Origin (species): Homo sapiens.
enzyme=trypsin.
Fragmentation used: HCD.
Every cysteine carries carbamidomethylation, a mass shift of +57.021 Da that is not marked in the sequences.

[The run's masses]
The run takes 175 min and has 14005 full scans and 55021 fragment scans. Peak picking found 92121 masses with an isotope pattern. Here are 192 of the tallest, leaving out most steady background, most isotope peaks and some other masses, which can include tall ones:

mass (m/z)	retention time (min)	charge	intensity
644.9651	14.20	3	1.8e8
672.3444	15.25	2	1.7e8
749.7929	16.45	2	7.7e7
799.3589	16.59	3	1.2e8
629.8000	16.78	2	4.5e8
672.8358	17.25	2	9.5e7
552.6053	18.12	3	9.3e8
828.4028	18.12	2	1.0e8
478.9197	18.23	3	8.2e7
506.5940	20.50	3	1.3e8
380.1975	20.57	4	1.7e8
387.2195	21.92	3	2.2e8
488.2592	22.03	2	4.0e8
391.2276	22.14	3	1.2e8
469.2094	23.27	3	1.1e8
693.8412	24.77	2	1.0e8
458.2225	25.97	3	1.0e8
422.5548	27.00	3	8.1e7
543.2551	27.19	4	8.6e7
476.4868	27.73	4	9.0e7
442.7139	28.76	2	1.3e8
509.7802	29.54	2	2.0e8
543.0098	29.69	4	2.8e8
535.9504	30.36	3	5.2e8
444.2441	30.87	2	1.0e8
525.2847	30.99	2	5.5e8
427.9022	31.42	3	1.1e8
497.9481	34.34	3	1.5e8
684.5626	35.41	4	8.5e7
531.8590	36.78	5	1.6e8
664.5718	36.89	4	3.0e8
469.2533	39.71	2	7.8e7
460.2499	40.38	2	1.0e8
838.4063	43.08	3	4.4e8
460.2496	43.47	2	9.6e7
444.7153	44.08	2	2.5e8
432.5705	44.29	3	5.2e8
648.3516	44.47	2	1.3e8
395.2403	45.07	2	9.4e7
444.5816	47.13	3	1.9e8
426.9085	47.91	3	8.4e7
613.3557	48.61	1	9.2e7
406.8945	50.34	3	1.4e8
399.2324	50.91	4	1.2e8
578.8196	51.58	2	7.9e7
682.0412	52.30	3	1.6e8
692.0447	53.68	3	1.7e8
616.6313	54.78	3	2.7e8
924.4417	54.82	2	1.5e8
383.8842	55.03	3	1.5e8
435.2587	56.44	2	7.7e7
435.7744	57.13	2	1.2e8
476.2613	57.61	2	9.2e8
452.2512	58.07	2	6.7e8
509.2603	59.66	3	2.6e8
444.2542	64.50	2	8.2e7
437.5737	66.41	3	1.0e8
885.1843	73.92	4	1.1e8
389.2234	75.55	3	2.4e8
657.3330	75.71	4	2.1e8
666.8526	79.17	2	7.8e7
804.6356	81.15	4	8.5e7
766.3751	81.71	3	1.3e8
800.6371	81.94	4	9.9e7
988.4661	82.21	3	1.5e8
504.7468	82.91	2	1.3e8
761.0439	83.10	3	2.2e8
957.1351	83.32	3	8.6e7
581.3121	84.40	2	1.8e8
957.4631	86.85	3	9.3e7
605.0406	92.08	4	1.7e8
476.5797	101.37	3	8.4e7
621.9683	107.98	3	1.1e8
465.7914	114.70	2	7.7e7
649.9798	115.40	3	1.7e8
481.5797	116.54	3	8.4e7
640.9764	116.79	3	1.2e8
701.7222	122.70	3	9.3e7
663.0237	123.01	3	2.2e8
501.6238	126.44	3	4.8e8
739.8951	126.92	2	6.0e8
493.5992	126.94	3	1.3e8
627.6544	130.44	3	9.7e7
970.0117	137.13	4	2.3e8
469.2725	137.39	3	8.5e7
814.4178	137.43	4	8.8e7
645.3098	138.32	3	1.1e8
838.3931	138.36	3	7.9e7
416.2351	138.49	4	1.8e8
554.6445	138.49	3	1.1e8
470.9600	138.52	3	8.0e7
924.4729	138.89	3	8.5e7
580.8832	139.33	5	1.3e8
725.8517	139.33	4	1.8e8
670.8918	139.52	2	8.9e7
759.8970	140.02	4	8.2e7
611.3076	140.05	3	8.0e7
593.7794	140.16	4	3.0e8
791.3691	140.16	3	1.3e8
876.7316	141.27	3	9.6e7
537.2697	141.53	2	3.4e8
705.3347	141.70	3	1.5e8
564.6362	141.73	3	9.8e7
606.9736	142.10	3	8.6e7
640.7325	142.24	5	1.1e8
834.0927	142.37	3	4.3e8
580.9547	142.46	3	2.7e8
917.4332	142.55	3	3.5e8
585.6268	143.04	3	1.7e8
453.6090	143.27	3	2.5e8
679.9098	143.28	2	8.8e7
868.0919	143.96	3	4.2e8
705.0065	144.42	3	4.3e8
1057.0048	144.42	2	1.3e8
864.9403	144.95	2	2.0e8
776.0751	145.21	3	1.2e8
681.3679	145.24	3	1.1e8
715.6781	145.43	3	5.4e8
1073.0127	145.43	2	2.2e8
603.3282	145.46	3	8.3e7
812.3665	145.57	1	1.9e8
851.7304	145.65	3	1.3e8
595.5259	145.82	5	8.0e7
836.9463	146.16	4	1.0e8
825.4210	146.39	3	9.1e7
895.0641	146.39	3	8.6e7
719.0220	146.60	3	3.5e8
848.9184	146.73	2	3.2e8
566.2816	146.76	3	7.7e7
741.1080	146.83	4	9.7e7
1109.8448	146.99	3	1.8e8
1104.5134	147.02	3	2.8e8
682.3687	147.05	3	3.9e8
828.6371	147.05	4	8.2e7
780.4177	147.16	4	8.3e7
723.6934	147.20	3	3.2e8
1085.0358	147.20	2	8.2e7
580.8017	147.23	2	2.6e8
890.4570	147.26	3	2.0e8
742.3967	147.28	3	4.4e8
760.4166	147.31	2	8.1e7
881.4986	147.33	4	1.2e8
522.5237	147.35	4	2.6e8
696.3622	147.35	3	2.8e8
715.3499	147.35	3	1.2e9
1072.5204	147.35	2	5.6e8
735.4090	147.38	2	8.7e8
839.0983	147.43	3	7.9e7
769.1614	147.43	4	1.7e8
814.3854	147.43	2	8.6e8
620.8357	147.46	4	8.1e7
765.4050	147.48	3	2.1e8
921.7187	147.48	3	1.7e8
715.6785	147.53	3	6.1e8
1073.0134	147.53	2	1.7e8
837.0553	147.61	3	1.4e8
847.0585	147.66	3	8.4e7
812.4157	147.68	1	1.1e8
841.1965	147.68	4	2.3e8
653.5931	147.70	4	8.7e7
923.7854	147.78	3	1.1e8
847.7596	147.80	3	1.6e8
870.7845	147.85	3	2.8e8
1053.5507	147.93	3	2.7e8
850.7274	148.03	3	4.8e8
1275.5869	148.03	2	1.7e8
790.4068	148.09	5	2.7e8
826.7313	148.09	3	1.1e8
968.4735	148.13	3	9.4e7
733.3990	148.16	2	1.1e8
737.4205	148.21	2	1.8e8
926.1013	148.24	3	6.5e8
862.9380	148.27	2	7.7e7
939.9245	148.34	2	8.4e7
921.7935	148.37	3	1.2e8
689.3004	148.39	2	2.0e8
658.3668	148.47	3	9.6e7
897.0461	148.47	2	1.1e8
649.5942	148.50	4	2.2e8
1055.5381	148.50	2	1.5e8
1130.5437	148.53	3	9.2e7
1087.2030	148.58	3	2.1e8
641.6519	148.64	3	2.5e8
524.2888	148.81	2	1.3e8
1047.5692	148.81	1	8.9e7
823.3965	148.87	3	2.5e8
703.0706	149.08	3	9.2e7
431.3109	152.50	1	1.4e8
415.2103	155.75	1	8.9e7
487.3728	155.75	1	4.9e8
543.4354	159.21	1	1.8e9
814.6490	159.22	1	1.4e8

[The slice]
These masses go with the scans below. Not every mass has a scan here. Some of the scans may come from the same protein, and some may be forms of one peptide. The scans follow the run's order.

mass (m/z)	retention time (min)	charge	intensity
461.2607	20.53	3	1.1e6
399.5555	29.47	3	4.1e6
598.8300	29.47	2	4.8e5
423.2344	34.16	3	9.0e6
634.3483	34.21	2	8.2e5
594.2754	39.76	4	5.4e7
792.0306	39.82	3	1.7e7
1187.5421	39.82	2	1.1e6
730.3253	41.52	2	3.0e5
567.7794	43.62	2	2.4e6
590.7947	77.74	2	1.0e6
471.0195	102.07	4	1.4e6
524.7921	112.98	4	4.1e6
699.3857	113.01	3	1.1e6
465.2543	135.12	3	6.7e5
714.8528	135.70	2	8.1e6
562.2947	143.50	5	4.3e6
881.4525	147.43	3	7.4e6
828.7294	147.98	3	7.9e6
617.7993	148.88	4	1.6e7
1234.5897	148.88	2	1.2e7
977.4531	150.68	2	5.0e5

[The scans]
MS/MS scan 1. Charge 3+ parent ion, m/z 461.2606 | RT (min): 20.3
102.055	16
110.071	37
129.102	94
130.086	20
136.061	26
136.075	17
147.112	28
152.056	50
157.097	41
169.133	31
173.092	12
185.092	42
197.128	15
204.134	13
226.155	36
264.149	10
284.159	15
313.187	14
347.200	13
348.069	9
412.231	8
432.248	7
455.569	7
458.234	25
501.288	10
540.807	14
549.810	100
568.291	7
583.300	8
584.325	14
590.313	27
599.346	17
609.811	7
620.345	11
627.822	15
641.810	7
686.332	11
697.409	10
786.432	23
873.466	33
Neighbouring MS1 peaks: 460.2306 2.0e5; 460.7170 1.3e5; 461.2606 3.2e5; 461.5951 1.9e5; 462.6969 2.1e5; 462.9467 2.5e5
Interpreted peaks: y1 +K (147.11), y2 +G (204.13), y5 +EEK (590.31), y7 +PV (786.43), y8 +S (873.47), y9²⁺ +K (501.29), y10²⁺ +P (549.81), y11²⁺ +V (599.35), y12³⁺ +P (432.25), b2 +SP (185.09), b3 +V (284.16), b7²⁺ (347.20), y1-H2O (129.10), y1-NH3 (130.09), y10-H2O²⁺ (540.81), a2 (157.10), internal-PV-CO (169.13), internal-PV (197.13), internal-PK (226.16), internal-PKS (313.19), E immonium (102.06)
Top candidate: SPVPKSPVEEKGK
P(correct): 99%
Source protein: Neurofilament medium polypeptide (NEFM, P07197)
Probably mixed in: RVDSPMLSRHGK, 3+, precursor 461.58. Ions: b4 (458.23), y5 (584.33), b6 (686.33), y6 (697.41)

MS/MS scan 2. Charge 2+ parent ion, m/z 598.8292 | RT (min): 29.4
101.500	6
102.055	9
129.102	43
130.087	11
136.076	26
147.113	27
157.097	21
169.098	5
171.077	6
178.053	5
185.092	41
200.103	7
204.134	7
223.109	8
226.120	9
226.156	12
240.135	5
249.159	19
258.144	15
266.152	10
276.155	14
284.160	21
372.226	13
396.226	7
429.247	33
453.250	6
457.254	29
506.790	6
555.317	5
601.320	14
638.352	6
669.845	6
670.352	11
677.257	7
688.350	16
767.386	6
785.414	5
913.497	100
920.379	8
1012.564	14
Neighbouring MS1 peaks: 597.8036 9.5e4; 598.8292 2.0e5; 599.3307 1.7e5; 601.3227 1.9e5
Relative to scan 1, this peptide measures about 185.12 Da lighter. Recurring here: scan 1's b2, b3 and y1. Shifted by that mass, divided by the ion's charge: that scan's y7 to 601.32 (y5 here), y8 to 688.35 (y6 here), y10²⁺ to 457.25 (y8²⁺ here), y11²⁺ to 506.79 (y9²⁺ here).
Interpreted peaks: y1 +K (147.11), y2 +E (276.16), y5 +PVE (601.32), y6 +S (688.35), y8 +PK (913.50), y8²⁺ (457.25), y9 +V (1012.56), y9²⁺ (506.79), y10²⁺ +P (555.32), b2 +SP (185.09), b3 +V (284.16), y1-H2O (129.10), y1-NH3 (130.09), y2-H2O (258.14), b3-H2O (266.15), a2 (157.10), internal-PK (226.16), internal-PKSPVE (638.35), E immonium (102.06)
Top candidate: SPVPKSPVEEK
P(correct): 99%
Source protein: Neurofilament medium polypeptide (NEFM, P07197)

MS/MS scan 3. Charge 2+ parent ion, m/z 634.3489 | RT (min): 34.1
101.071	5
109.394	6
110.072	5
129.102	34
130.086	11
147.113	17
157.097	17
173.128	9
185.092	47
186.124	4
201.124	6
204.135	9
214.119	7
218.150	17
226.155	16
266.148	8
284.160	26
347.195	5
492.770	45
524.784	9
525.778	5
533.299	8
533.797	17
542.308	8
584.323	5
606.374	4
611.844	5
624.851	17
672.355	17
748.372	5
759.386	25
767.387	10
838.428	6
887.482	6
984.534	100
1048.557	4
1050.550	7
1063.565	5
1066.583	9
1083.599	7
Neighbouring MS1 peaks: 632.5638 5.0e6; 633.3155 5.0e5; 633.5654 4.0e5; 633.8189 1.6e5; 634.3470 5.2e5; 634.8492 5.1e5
Interpreted peaks: y1 +K (147.11), y2 +A (218.15), y3 +E (347.20), y6 +PVE (672.36), y7 +S (759.39), y8 +K (887.48), y9 +P (984.53), y9²⁺ (492.77), y10 +V (1083.60), y10²⁺ (542.31), b2 +SP (185.09), b3 +V (284.16), b10 (1050.55), b10²⁺ (525.78), y1-H2O (129.10), y1-NH3 (130.09), y2-NH3 (201.12), y10-NH3 (1066.58), y10-H2O²⁺ (533.30), y10-NH3²⁺ (533.80), b3-H2O (266.15), a2 (157.10), internal-PK (226.16)
Top candidate: SPVPKSPVEEAK
P(correct): 99%
Source protein: Neurofilament medium polypeptide (NEFM, P07197)

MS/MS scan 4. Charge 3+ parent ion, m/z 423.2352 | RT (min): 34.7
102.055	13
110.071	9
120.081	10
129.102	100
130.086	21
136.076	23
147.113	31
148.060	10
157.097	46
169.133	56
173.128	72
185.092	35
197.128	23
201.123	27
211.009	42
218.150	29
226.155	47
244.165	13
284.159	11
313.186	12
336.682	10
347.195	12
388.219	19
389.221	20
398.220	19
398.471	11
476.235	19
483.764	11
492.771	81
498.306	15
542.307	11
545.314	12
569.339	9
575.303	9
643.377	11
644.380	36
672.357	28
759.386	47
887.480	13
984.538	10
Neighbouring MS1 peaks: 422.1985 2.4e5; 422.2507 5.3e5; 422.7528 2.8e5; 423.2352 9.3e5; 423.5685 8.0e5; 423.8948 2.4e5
Same neutral mass as scan 3, at another charge. The peaks in common include that scan's y2, y3, y6, y7, y8, y9, y9²⁺ and y10²⁺.
Interpreted peaks: y1 +K (147.11), y2 +A (218.15), y3 +E (347.20), y4 +E (476.24), y5 +V (575.30), y6 +P (672.36), y6²⁺ (336.68), y7 +S (759.39), y8 +K (887.48), y9 +P (984.54), y9²⁺ (492.77), y10²⁺ +V (542.31), b2 +SP (185.09), b3 +V (284.16), y1-H2O (129.10), y1-NH3 (130.09), y2-NH3 (201.12), y9-H2O²⁺ (483.76), b8-NH3²⁺ (388.22), a2 (157.10), internal-PV-CO (169.13), internal-PV (197.13), internal-PK (226.16), internal-PKS (313.19), E immonium (102.06)
Top candidate: SPVPKSPVEEAK
P(correct): 99%
Source protein: Neurofilament medium polypeptide (NEFM, P07197)

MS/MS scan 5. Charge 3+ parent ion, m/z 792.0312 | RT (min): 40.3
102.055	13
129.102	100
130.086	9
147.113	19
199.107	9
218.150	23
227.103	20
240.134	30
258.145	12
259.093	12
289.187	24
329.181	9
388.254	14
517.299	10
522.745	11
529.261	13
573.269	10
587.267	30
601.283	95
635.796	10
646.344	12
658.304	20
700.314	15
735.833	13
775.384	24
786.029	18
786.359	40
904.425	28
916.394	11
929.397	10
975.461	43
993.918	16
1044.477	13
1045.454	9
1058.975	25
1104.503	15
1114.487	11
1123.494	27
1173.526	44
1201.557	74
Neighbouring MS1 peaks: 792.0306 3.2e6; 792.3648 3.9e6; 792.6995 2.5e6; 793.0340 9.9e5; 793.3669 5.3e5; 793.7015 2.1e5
Interpreted peaks: y1 +K (147.11), y2 +A (218.15), y3 +A (289.19), y4 +V (388.25), y5 +E (517.30), y6 +E (646.34), y7 +E (775.38), y8 +E (904.43), y9 +A (975.46), y10 +E (1104.50), y11 +P (1201.56), y11²⁺ (601.28), y19²⁺ (1058.98), y20²⁺ +E (1123.49), b2 +KE (258.15), b3 +A (329.18), b5 +AE (529.26), b6 +E (658.30), b9 +KEE (1044.48), b9²⁺ (522.75), b10 +E (1173.53), b10²⁺ (587.27), b11²⁺ +P (635.80), b12²⁺ +E (700.31), b13²⁺ +A (735.83), b16²⁺ +EEE (929.40), b17²⁺ +E (993.92), b20²⁺ +VAA (1114.49), y1-H2O (129.10), y1-NH3 (130.09), b2-H2O (240.13), parent-H2O³⁺ (786.03), parent-NH3³⁺ (786.36), internal-EP-CO (199.11), internal-EP (227.10), internal-EE (259.09), E immonium (102.06)
Top candidate: KEAAEEKEEEPEAEEEEVAAK
P(correct): 99%
Source protein: Neurofilament medium polypeptide (NEFM, P07197)

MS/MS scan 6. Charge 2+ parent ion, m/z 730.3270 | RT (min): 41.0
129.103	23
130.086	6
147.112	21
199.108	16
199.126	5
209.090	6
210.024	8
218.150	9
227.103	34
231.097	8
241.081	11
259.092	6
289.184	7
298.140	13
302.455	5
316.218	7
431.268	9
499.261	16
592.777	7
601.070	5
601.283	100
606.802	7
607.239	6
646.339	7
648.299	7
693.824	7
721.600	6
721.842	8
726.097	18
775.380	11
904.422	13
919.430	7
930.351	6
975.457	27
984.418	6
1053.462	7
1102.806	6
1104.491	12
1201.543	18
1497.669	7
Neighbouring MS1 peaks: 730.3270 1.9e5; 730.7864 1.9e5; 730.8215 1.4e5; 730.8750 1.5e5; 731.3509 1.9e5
Compared with scan 5, the neutral mass is about 914.43 Da lighter. The peaks in common include scan 5's y3, y6, y7, y8, y9, y10, y11 and y11²⁺. Moved by the same mass: that scan's b10 to 259.09 (b2 here).
Interpreted peaks: y1 +K (147.11), y2 +A (218.15), y3 +A (289.18), y6 +EEV (646.34), y7 +E (775.38), y8 +E (904.42), y9 +A (975.46), y10 +E (1104.49), y11 +P (1201.54), y11²⁺ (601.28), b2 +EE (259.09), y1-H2O (129.10), y1-NH3 (130.09), y11-NH3²⁺ (592.78), b2-H2O (241.08), a2 (231.10), internal-EP-CO (199.11), internal-EP-H2O (209.09), internal-EP (227.10), internal-PEA (298.14)
Top candidate: EEPEAEEEEVAAK
P(correct): 99%
Source protein: Neurofilament medium polypeptide (NEFM, P07197)

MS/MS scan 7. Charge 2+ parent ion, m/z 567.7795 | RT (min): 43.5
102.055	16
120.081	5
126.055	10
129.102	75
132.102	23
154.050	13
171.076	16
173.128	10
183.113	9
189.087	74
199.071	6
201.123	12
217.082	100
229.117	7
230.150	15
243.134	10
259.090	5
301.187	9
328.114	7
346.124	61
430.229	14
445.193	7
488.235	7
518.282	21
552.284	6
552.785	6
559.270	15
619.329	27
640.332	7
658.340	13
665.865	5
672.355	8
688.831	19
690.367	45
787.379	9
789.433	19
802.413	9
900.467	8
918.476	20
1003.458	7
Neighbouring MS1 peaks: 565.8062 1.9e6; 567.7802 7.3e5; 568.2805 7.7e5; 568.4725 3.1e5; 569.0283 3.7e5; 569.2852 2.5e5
Interpreted peaks: y1 +L (132.10), y4 +KEE (518.28), y5 +T (619.33), y6 +A (690.37), y7 +V (789.43), y8 +E (918.48), b2 +SE (217.08), b3 +E (346.12), b4 +V (445.19), b9 (1003.46), y2-H2O (243.13), y6-H2O (672.36), y8-H2O (900.47), b2-H2O (199.07), b3-H2O (328.11), a2 (189.09), parent-NH3²⁺ (559.27), internal-EV-CO (201.12), internal-EV (229.12), internal-TK (230.15), internal-EE (259.09), internal-ATK (301.19), internal-ATKE (430.23), internal-TKEE (488.24), E immonium (102.06)
Top candidate: SEEVATKEEL
P(correct): 99%
Source protein: Neurofilament medium polypeptide (NEFM, P07197)

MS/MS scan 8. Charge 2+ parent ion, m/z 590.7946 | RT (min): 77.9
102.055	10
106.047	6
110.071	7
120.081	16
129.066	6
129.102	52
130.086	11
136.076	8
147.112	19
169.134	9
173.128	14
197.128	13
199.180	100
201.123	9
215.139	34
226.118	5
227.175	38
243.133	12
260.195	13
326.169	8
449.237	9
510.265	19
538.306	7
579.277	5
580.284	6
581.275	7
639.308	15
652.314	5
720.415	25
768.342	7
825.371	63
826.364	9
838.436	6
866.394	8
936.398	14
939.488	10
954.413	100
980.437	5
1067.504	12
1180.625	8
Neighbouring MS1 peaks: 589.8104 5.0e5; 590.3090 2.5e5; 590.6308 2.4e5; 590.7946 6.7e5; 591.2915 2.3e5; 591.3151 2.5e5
Interpreted peaks: y4 (510.27), y5 +E (639.31), y7 +GE (825.37), y8 +E (954.41), y9 +L (1067.50), b2 +LL (227.18), y8-H2O (936.40), a2 (199.18), internal-LE-CO (215.14), internal-LE (243.13), E immonium (102.06), F immonium (120.08)
Top candidate: LLEGEETRFS
P(correct): 99%
Source protein: Neurofilament medium polypeptide (NEFM, P07197) (or a close relative)

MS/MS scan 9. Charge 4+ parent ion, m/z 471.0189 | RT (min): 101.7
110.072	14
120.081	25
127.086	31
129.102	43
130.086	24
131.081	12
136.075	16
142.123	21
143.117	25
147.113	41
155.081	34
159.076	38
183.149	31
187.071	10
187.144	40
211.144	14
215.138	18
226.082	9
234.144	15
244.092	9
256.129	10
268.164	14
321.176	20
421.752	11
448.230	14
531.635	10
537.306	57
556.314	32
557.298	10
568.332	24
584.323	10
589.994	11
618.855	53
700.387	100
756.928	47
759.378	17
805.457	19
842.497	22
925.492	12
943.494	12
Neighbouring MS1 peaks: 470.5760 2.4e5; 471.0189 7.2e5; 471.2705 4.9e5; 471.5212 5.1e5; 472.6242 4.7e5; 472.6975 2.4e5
Interpreted peaks: y1 +K (147.11), y2 +S (234.14), y3 +S (321.18), y8 (842.50), y8²⁺ (421.75), y10²⁺ +HR (568.33), y11²⁺ +T (618.86), y12²⁺ +Y (700.39), y13²⁺ +L (756.93), y14²⁺ +P (805.46), y14³⁺ (537.31), y15³⁺ +G (556.31), y16³⁺ +T (589.99), b2 +IT (215.14), y1-H2O (129.10), y1-NH3 (130.09), a2 (187.14), internal-GP-CO (127.09), internal-TG-CO (131.08), internal-GP (155.08), internal-TG (159.08), internal-PL-CO (183.15), internal-PL (211.14), internal-TGP (256.13), internal-GPL (268.16), H immonium (110.07), Y immonium (136.08)
Top candidate: ITGPLYTHRPPITISSK
P(correct): 99%
Source protein: Neurofilament medium polypeptide (NEFM, P07197)

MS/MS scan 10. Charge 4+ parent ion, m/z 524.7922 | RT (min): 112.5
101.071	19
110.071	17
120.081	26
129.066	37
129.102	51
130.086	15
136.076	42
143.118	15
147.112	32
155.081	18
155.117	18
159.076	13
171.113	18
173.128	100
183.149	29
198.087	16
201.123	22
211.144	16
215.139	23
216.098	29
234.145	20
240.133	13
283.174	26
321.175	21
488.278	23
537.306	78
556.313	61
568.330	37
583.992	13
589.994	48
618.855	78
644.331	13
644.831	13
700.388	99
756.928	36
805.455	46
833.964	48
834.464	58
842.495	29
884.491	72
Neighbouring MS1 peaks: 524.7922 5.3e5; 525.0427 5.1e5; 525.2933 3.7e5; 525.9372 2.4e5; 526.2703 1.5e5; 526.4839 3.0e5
Relative to scan 9, the neutral mass is about 215.09 Da heavier. Recurring here: that scan's y10²⁺, y11²⁺, y12²⁺, y13²⁺, y14²⁺, y14³⁺, y15³⁺ and y16³⁺.
Interpreted peaks: y1 +K (147.11), y2 +S (234.15), y3 +S (321.18), y8 (842.50), y10²⁺ +HR (568.33), y11²⁺ +T (618.86), y12²⁺ +Y (700.39), y13²⁺ +L (756.93), y14²⁺ +P (805.46), y14³⁺ (537.31), y15²⁺ +G (833.96), y15³⁺ (556.31), y16²⁺ +T (884.49), y16³⁺ (589.99), b2 +AG (129.07), b3 +S (216.10), y1-H2O (129.10), y1-NH3 (130.09), b3-H2O (198.09), a2 (101.07), internal-GP (155.08), internal-TG (159.08), internal-SI-CO (173.13), internal-PL-CO (183.15), internal-SI (201.12), internal-PL (211.14), internal-IT (215.14), H immonium (110.07), Y immonium (136.08), y15²⁺ iso1 (834.46)
Top candidate: AGSITGPLYTHRPPITISSK
P(correct): 99%
Source protein: Neurofilament medium polypeptide (NEFM, P07197)

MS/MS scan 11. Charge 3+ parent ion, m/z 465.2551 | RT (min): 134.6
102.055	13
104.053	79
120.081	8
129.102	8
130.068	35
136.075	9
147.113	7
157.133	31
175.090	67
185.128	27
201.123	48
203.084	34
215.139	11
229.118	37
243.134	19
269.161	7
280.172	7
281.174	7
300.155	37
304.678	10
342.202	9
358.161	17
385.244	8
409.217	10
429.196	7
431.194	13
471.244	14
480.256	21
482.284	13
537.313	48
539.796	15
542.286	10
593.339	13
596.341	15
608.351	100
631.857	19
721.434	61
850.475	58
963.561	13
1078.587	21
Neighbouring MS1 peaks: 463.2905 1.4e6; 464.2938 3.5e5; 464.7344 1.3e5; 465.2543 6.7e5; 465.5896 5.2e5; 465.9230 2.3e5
Interpreted peaks: y1 +K (147.11), y4 +AYR (537.31), y4²⁺ (269.16), y5 +A (608.35), y5²⁺ (304.68), y6 +I (721.43), y7 +E (850.48), y8 +I (963.56), y8²⁺ (482.28), y9 +D (1078.59), y9²⁺ (539.80), y10²⁺ +L (596.34), y11²⁺ +A (631.86), b2 +MA (203.08), b4 +LD (431.19), y1-H2O (129.10), a2 (175.09), internal-AL-CO (157.13), internal-AL (185.13), internal-LD-CO (201.12), internal-IE-CO (215.14), internal-LD (229.12), internal-IE (243.13), internal-ALD (300.16), internal-LDI (342.20), internal-DIE (358.16), internal-LDIE (471.24), E immonium (102.06), M immonium (104.05), Y immonium (136.08)
Top candidate: MALDIEIAAYRK
P(correct): 99%
Source protein: Neurofilament medium polypeptide (NEFM, P07197) (or a close relative)

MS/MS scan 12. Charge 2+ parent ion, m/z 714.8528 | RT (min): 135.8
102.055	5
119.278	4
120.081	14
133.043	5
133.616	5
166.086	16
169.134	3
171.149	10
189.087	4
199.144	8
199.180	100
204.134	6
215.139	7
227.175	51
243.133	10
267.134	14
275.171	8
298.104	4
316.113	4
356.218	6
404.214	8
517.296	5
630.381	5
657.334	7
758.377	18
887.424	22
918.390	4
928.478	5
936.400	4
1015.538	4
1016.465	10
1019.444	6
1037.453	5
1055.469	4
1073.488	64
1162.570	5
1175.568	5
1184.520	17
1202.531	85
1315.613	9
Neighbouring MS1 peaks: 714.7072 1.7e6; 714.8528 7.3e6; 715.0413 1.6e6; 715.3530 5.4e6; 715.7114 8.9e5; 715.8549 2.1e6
Relative to scan 8, the neutral mass is about 248.12 Da heavier. Shared peaks include scan 8's b2. Shifted by that mass: that scan's y4 to 758.38 (y6 here), y5 to 887.42 (y7 here), y7 to 1073.49 (y9 here), y8 to 1202.53 (y10 here), y9 to 1315.61 (y11 here).
Interpreted peaks: y1 +F (166.09), y2 +T (267.13), y5 +RFS (657.33), y6 +T (758.38), y7 +E (887.42), y8 +E (1016.47), y9 +G (1073.49), y10 +E (1202.53), y11 +L (1315.61), b2 +LL (227.18), b3 +E (356.22), b8 (928.48), b10 +FS (1162.57), y9-H2O (1055.47), y10-H2O (1184.52), a2 (199.18), internal-ST (189.09), internal-LE-CO (215.14), internal-LE (243.13), internal-EGE-H2O (298.10), internal-EGE (316.11), E immonium (102.06), F immonium (120.08)
Top candidate: LLEGEETRFSTF
P(correct): 99%
Source protein: Neurofilament medium polypeptide (NEFM, P07197)

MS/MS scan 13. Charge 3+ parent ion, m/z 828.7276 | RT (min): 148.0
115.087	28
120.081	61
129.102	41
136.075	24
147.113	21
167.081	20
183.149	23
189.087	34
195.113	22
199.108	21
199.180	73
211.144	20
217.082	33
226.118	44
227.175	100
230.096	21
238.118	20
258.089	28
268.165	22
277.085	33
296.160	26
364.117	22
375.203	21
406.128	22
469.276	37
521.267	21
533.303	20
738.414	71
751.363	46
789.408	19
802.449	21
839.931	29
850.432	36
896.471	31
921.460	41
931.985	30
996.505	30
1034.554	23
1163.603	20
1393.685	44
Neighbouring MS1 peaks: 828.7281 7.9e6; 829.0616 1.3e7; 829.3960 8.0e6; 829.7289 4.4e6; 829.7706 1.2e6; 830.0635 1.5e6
Interpreted peaks: y1 +K (147.11), y6 (751.36), y7 +V (850.43), y9 +LA (1034.55), y10 +E (1163.60), y12 +TE (1393.69), y14²⁺ +AI (789.41), y15²⁺ +T (839.93), y16²⁺ +L (896.47), y17²⁺ +A (931.99), y18²⁺ +E (996.51), b2 +SE (217.08), b3 +M(+15.99) (364.12), y1-H2O (129.10), a2 (189.09), internal-EM(+15.99)E (406.13)
Top candidate: SEM(+15.99)EEALTAITEELAVSMKEEK
P(correct): 99%
Source protein: Neurofilament medium polypeptide (NEFM, P07197)

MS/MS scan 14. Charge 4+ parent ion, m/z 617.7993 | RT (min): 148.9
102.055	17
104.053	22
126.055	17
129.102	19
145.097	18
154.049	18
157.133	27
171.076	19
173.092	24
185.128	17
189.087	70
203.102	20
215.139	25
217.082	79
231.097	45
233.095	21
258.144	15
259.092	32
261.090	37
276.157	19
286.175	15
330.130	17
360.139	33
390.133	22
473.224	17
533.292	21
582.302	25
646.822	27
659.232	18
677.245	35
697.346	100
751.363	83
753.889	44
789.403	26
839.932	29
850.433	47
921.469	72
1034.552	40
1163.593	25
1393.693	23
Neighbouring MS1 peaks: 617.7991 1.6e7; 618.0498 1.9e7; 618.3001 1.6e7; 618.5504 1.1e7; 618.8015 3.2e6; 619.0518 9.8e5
Against scan 13, this peptide measures about 15.99 Da lighter. The peaks in common include scan 13's b2, y6, y7, y9, y10, y12, y14²⁺ and y15²⁺.
Interpreted peaks: y2 +EK (276.16), y3²⁺ +E (203.10), y4 +K (533.29), y6 +SM (751.36), y7 +V (850.43), y8 +A (921.47), y9 +L (1034.55), y10 +E (1163.59), y10²⁺ (582.30), y11²⁺ +E (646.82), y12 +T (1393.69), y12²⁺ (697.35), y13²⁺ +I (753.89), y14²⁺ +A (789.40), y15²⁺ +T (839.93), b2 +SE (217.08), b6 (677.25), y1-H2O (129.10), y2-H2O (258.14), b6-H2O (659.23), a2 (189.09), internal-TA-CO (145.10), internal-AL-CO (157.13), internal-TA (173.09), internal-AL (185.13), internal-LT (215.14), internal-TE (231.10), internal-EM-CO (233.10), internal-EE (259.09), internal-EM (261.09), internal-ALT (286.18), internal-EEA (330.13), internal-TEE (360.14), internal-EME (390.13), internal-ITEE (473.22), E immonium (102.06), M immonium (104.05)
Top candidate: SEMEEALTAITEELAVSMKEEK
P(correct): 99%
Source protein: Neurofilament medium polypeptide (NEFM, P07197)

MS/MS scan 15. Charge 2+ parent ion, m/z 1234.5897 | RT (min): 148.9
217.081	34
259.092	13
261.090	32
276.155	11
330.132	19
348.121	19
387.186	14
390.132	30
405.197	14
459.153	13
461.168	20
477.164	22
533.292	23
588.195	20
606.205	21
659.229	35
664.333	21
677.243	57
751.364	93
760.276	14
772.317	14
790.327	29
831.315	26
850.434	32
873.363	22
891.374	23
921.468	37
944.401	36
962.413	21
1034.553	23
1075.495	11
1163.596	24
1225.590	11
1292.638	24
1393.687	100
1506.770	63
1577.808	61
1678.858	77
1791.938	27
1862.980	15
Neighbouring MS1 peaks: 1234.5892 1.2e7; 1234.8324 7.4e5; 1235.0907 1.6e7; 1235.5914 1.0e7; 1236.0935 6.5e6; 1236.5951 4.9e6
The same neutral mass as scan 14, at another charge and at about the same time. Recurring here: scan 14's y2, y4, y6, y7, y8, y9, y10 and y12.
Interpreted peaks: y2 +EK (276.16), y3 +E (405.20), y4 +K (533.29), y5 +M (664.33), y6 +S (751.36), y7 +V (850.43), y8 +A (921.47), y9 +L (1034.55), y10 +E (1163.60), y11 +E (1292.64), y12 +T (1393.69), y13 +I (1506.77), y14 +A (1577.81), y15 +T (1678.86), y16 +L (1791.94), y17 +A (1862.98), b2 +SE (217.08), b3 +M (348.12), b4 +E (477.16), b5 +E (606.21), b6 +A (677.24), b7 +L (790.33), b8 +T (891.37), b9 +A (962.41), b10 +I (1075.50), y3-H2O (387.19), b4-H2O (459.15), b5-H2O (588.20), b6-H2O (659.23), b7-H2O (772.32), b8-H2O (873.36), b9-H2O (944.40), parent-H2O²⁺ (1225.59), internal-EE (259.09), internal-EM (261.09), internal-EEA (330.13), internal-EME (390.13), internal-MEEA (461.17)
Top candidate: SEMEEALTAITEELAVSMKEEK
P(correct): 99%
Source protein: Neurofilament medium polypeptide (NEFM, P07197)

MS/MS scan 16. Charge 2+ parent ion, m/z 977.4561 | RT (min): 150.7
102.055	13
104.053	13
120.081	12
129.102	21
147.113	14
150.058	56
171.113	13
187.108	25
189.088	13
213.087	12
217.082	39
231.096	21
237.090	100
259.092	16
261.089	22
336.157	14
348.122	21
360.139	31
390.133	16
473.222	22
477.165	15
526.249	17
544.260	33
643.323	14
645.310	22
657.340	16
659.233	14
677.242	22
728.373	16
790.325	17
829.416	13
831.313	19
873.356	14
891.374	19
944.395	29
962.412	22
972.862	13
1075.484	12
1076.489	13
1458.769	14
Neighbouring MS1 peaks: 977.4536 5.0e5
Compared with scan 15, this peptide measures about 514.27 Da lighter. The peaks in common include scan 15's b2, b3, b4, b6, b7, b8, b9 and b10. Shifted by that mass: that scan's y6 to 237.09 (y2 here), y7 to 336.16 (y3 here).
Interpreted peaks: y1 +M (150.06), y2 +S (237.09), y3 +V (336.16), b2 +SE (217.08), b3 +M (348.12), b4 +E (477.17), b6 +EA (677.24), b7 +L (790.33), b8 +T (891.37), b9 +A (962.41), b10 +I (1075.48), b6-H2O (659.23), b8-H2O (873.36), b9-H2O (944.40), a2 (189.09), internal-AV (171.11), internal-VS (187.11), internal-TE-H2O (213.09), internal-TE (231.10), internal-EE (259.09), internal-EM (261.09), internal-TEE (360.14), internal-EME (390.13), internal-ITEE (473.22), E immonium (102.06), M immonium (104.05), b10 iso1 (1076.49)
Top candidate: SEMEEALTAITEELAVSM
P(correct): 99%
Source protein: Neurofilament medium polypeptide (NEFM, P07197)

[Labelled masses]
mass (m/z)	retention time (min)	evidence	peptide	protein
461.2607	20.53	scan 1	SPVPKSPVEEKGK	NEFM
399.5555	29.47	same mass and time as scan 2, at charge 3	SPVPKSPVEEK	NEFM
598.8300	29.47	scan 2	SPVPKSPVEEK	NEFM
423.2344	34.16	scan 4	SPVPKSPVEEAK	NEFM
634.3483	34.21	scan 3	SPVPKSPVEEAK	NEFM
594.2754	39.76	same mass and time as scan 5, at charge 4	KEAAEEKEEEPEAEEEEVAAK	NEFM
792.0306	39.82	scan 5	KEAAEEKEEEPEAEEEEVAAK	NEFM
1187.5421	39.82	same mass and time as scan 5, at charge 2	KEAAEEKEEEPEAEEEEVAAK	NEFM
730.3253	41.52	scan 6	EEPEAEEEEVAAK	NEFM
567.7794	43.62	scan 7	SEEVATKEEL	NEFM
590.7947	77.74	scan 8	LLEGEETRFS	NEFM (or a close relative)
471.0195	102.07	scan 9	ITGPLYTHRPPITISSK	NEFM
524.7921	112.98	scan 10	AGSITGPLYTHRPPITISSK	NEFM
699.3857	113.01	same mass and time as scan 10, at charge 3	AGSITGPLYTHRPPITISSK	NEFM
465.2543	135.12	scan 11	MALDIEIAAYRK	NEFM (or a close relative)
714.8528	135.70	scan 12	LLEGEETRFSTF	NEFM
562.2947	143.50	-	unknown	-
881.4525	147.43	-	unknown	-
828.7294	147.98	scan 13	SEM(+15.99)EEALTAITEELAVSMKEEK	NEFM
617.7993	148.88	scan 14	SEMEEALTAITEELAVSMKEEK	NEFM
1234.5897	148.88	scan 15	SEMEEALTAITEELAVSMKEEK	NEFM
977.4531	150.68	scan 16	SEMEEALTAITEELAVSM	NEFM

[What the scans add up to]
- Scans 1, 2, 3, 4, 5, 6, 7, 8, 9, 10, 11, 12, 13, 14, 15 and 16: 13 peptides of Neurofilament medium polypeptide (NEFM, P07197). These scans cover residues 392-435, 467-509, 592-601, 615-627 and 680-691 of its 916 residues. 2 of the peptides could also come from a close relative.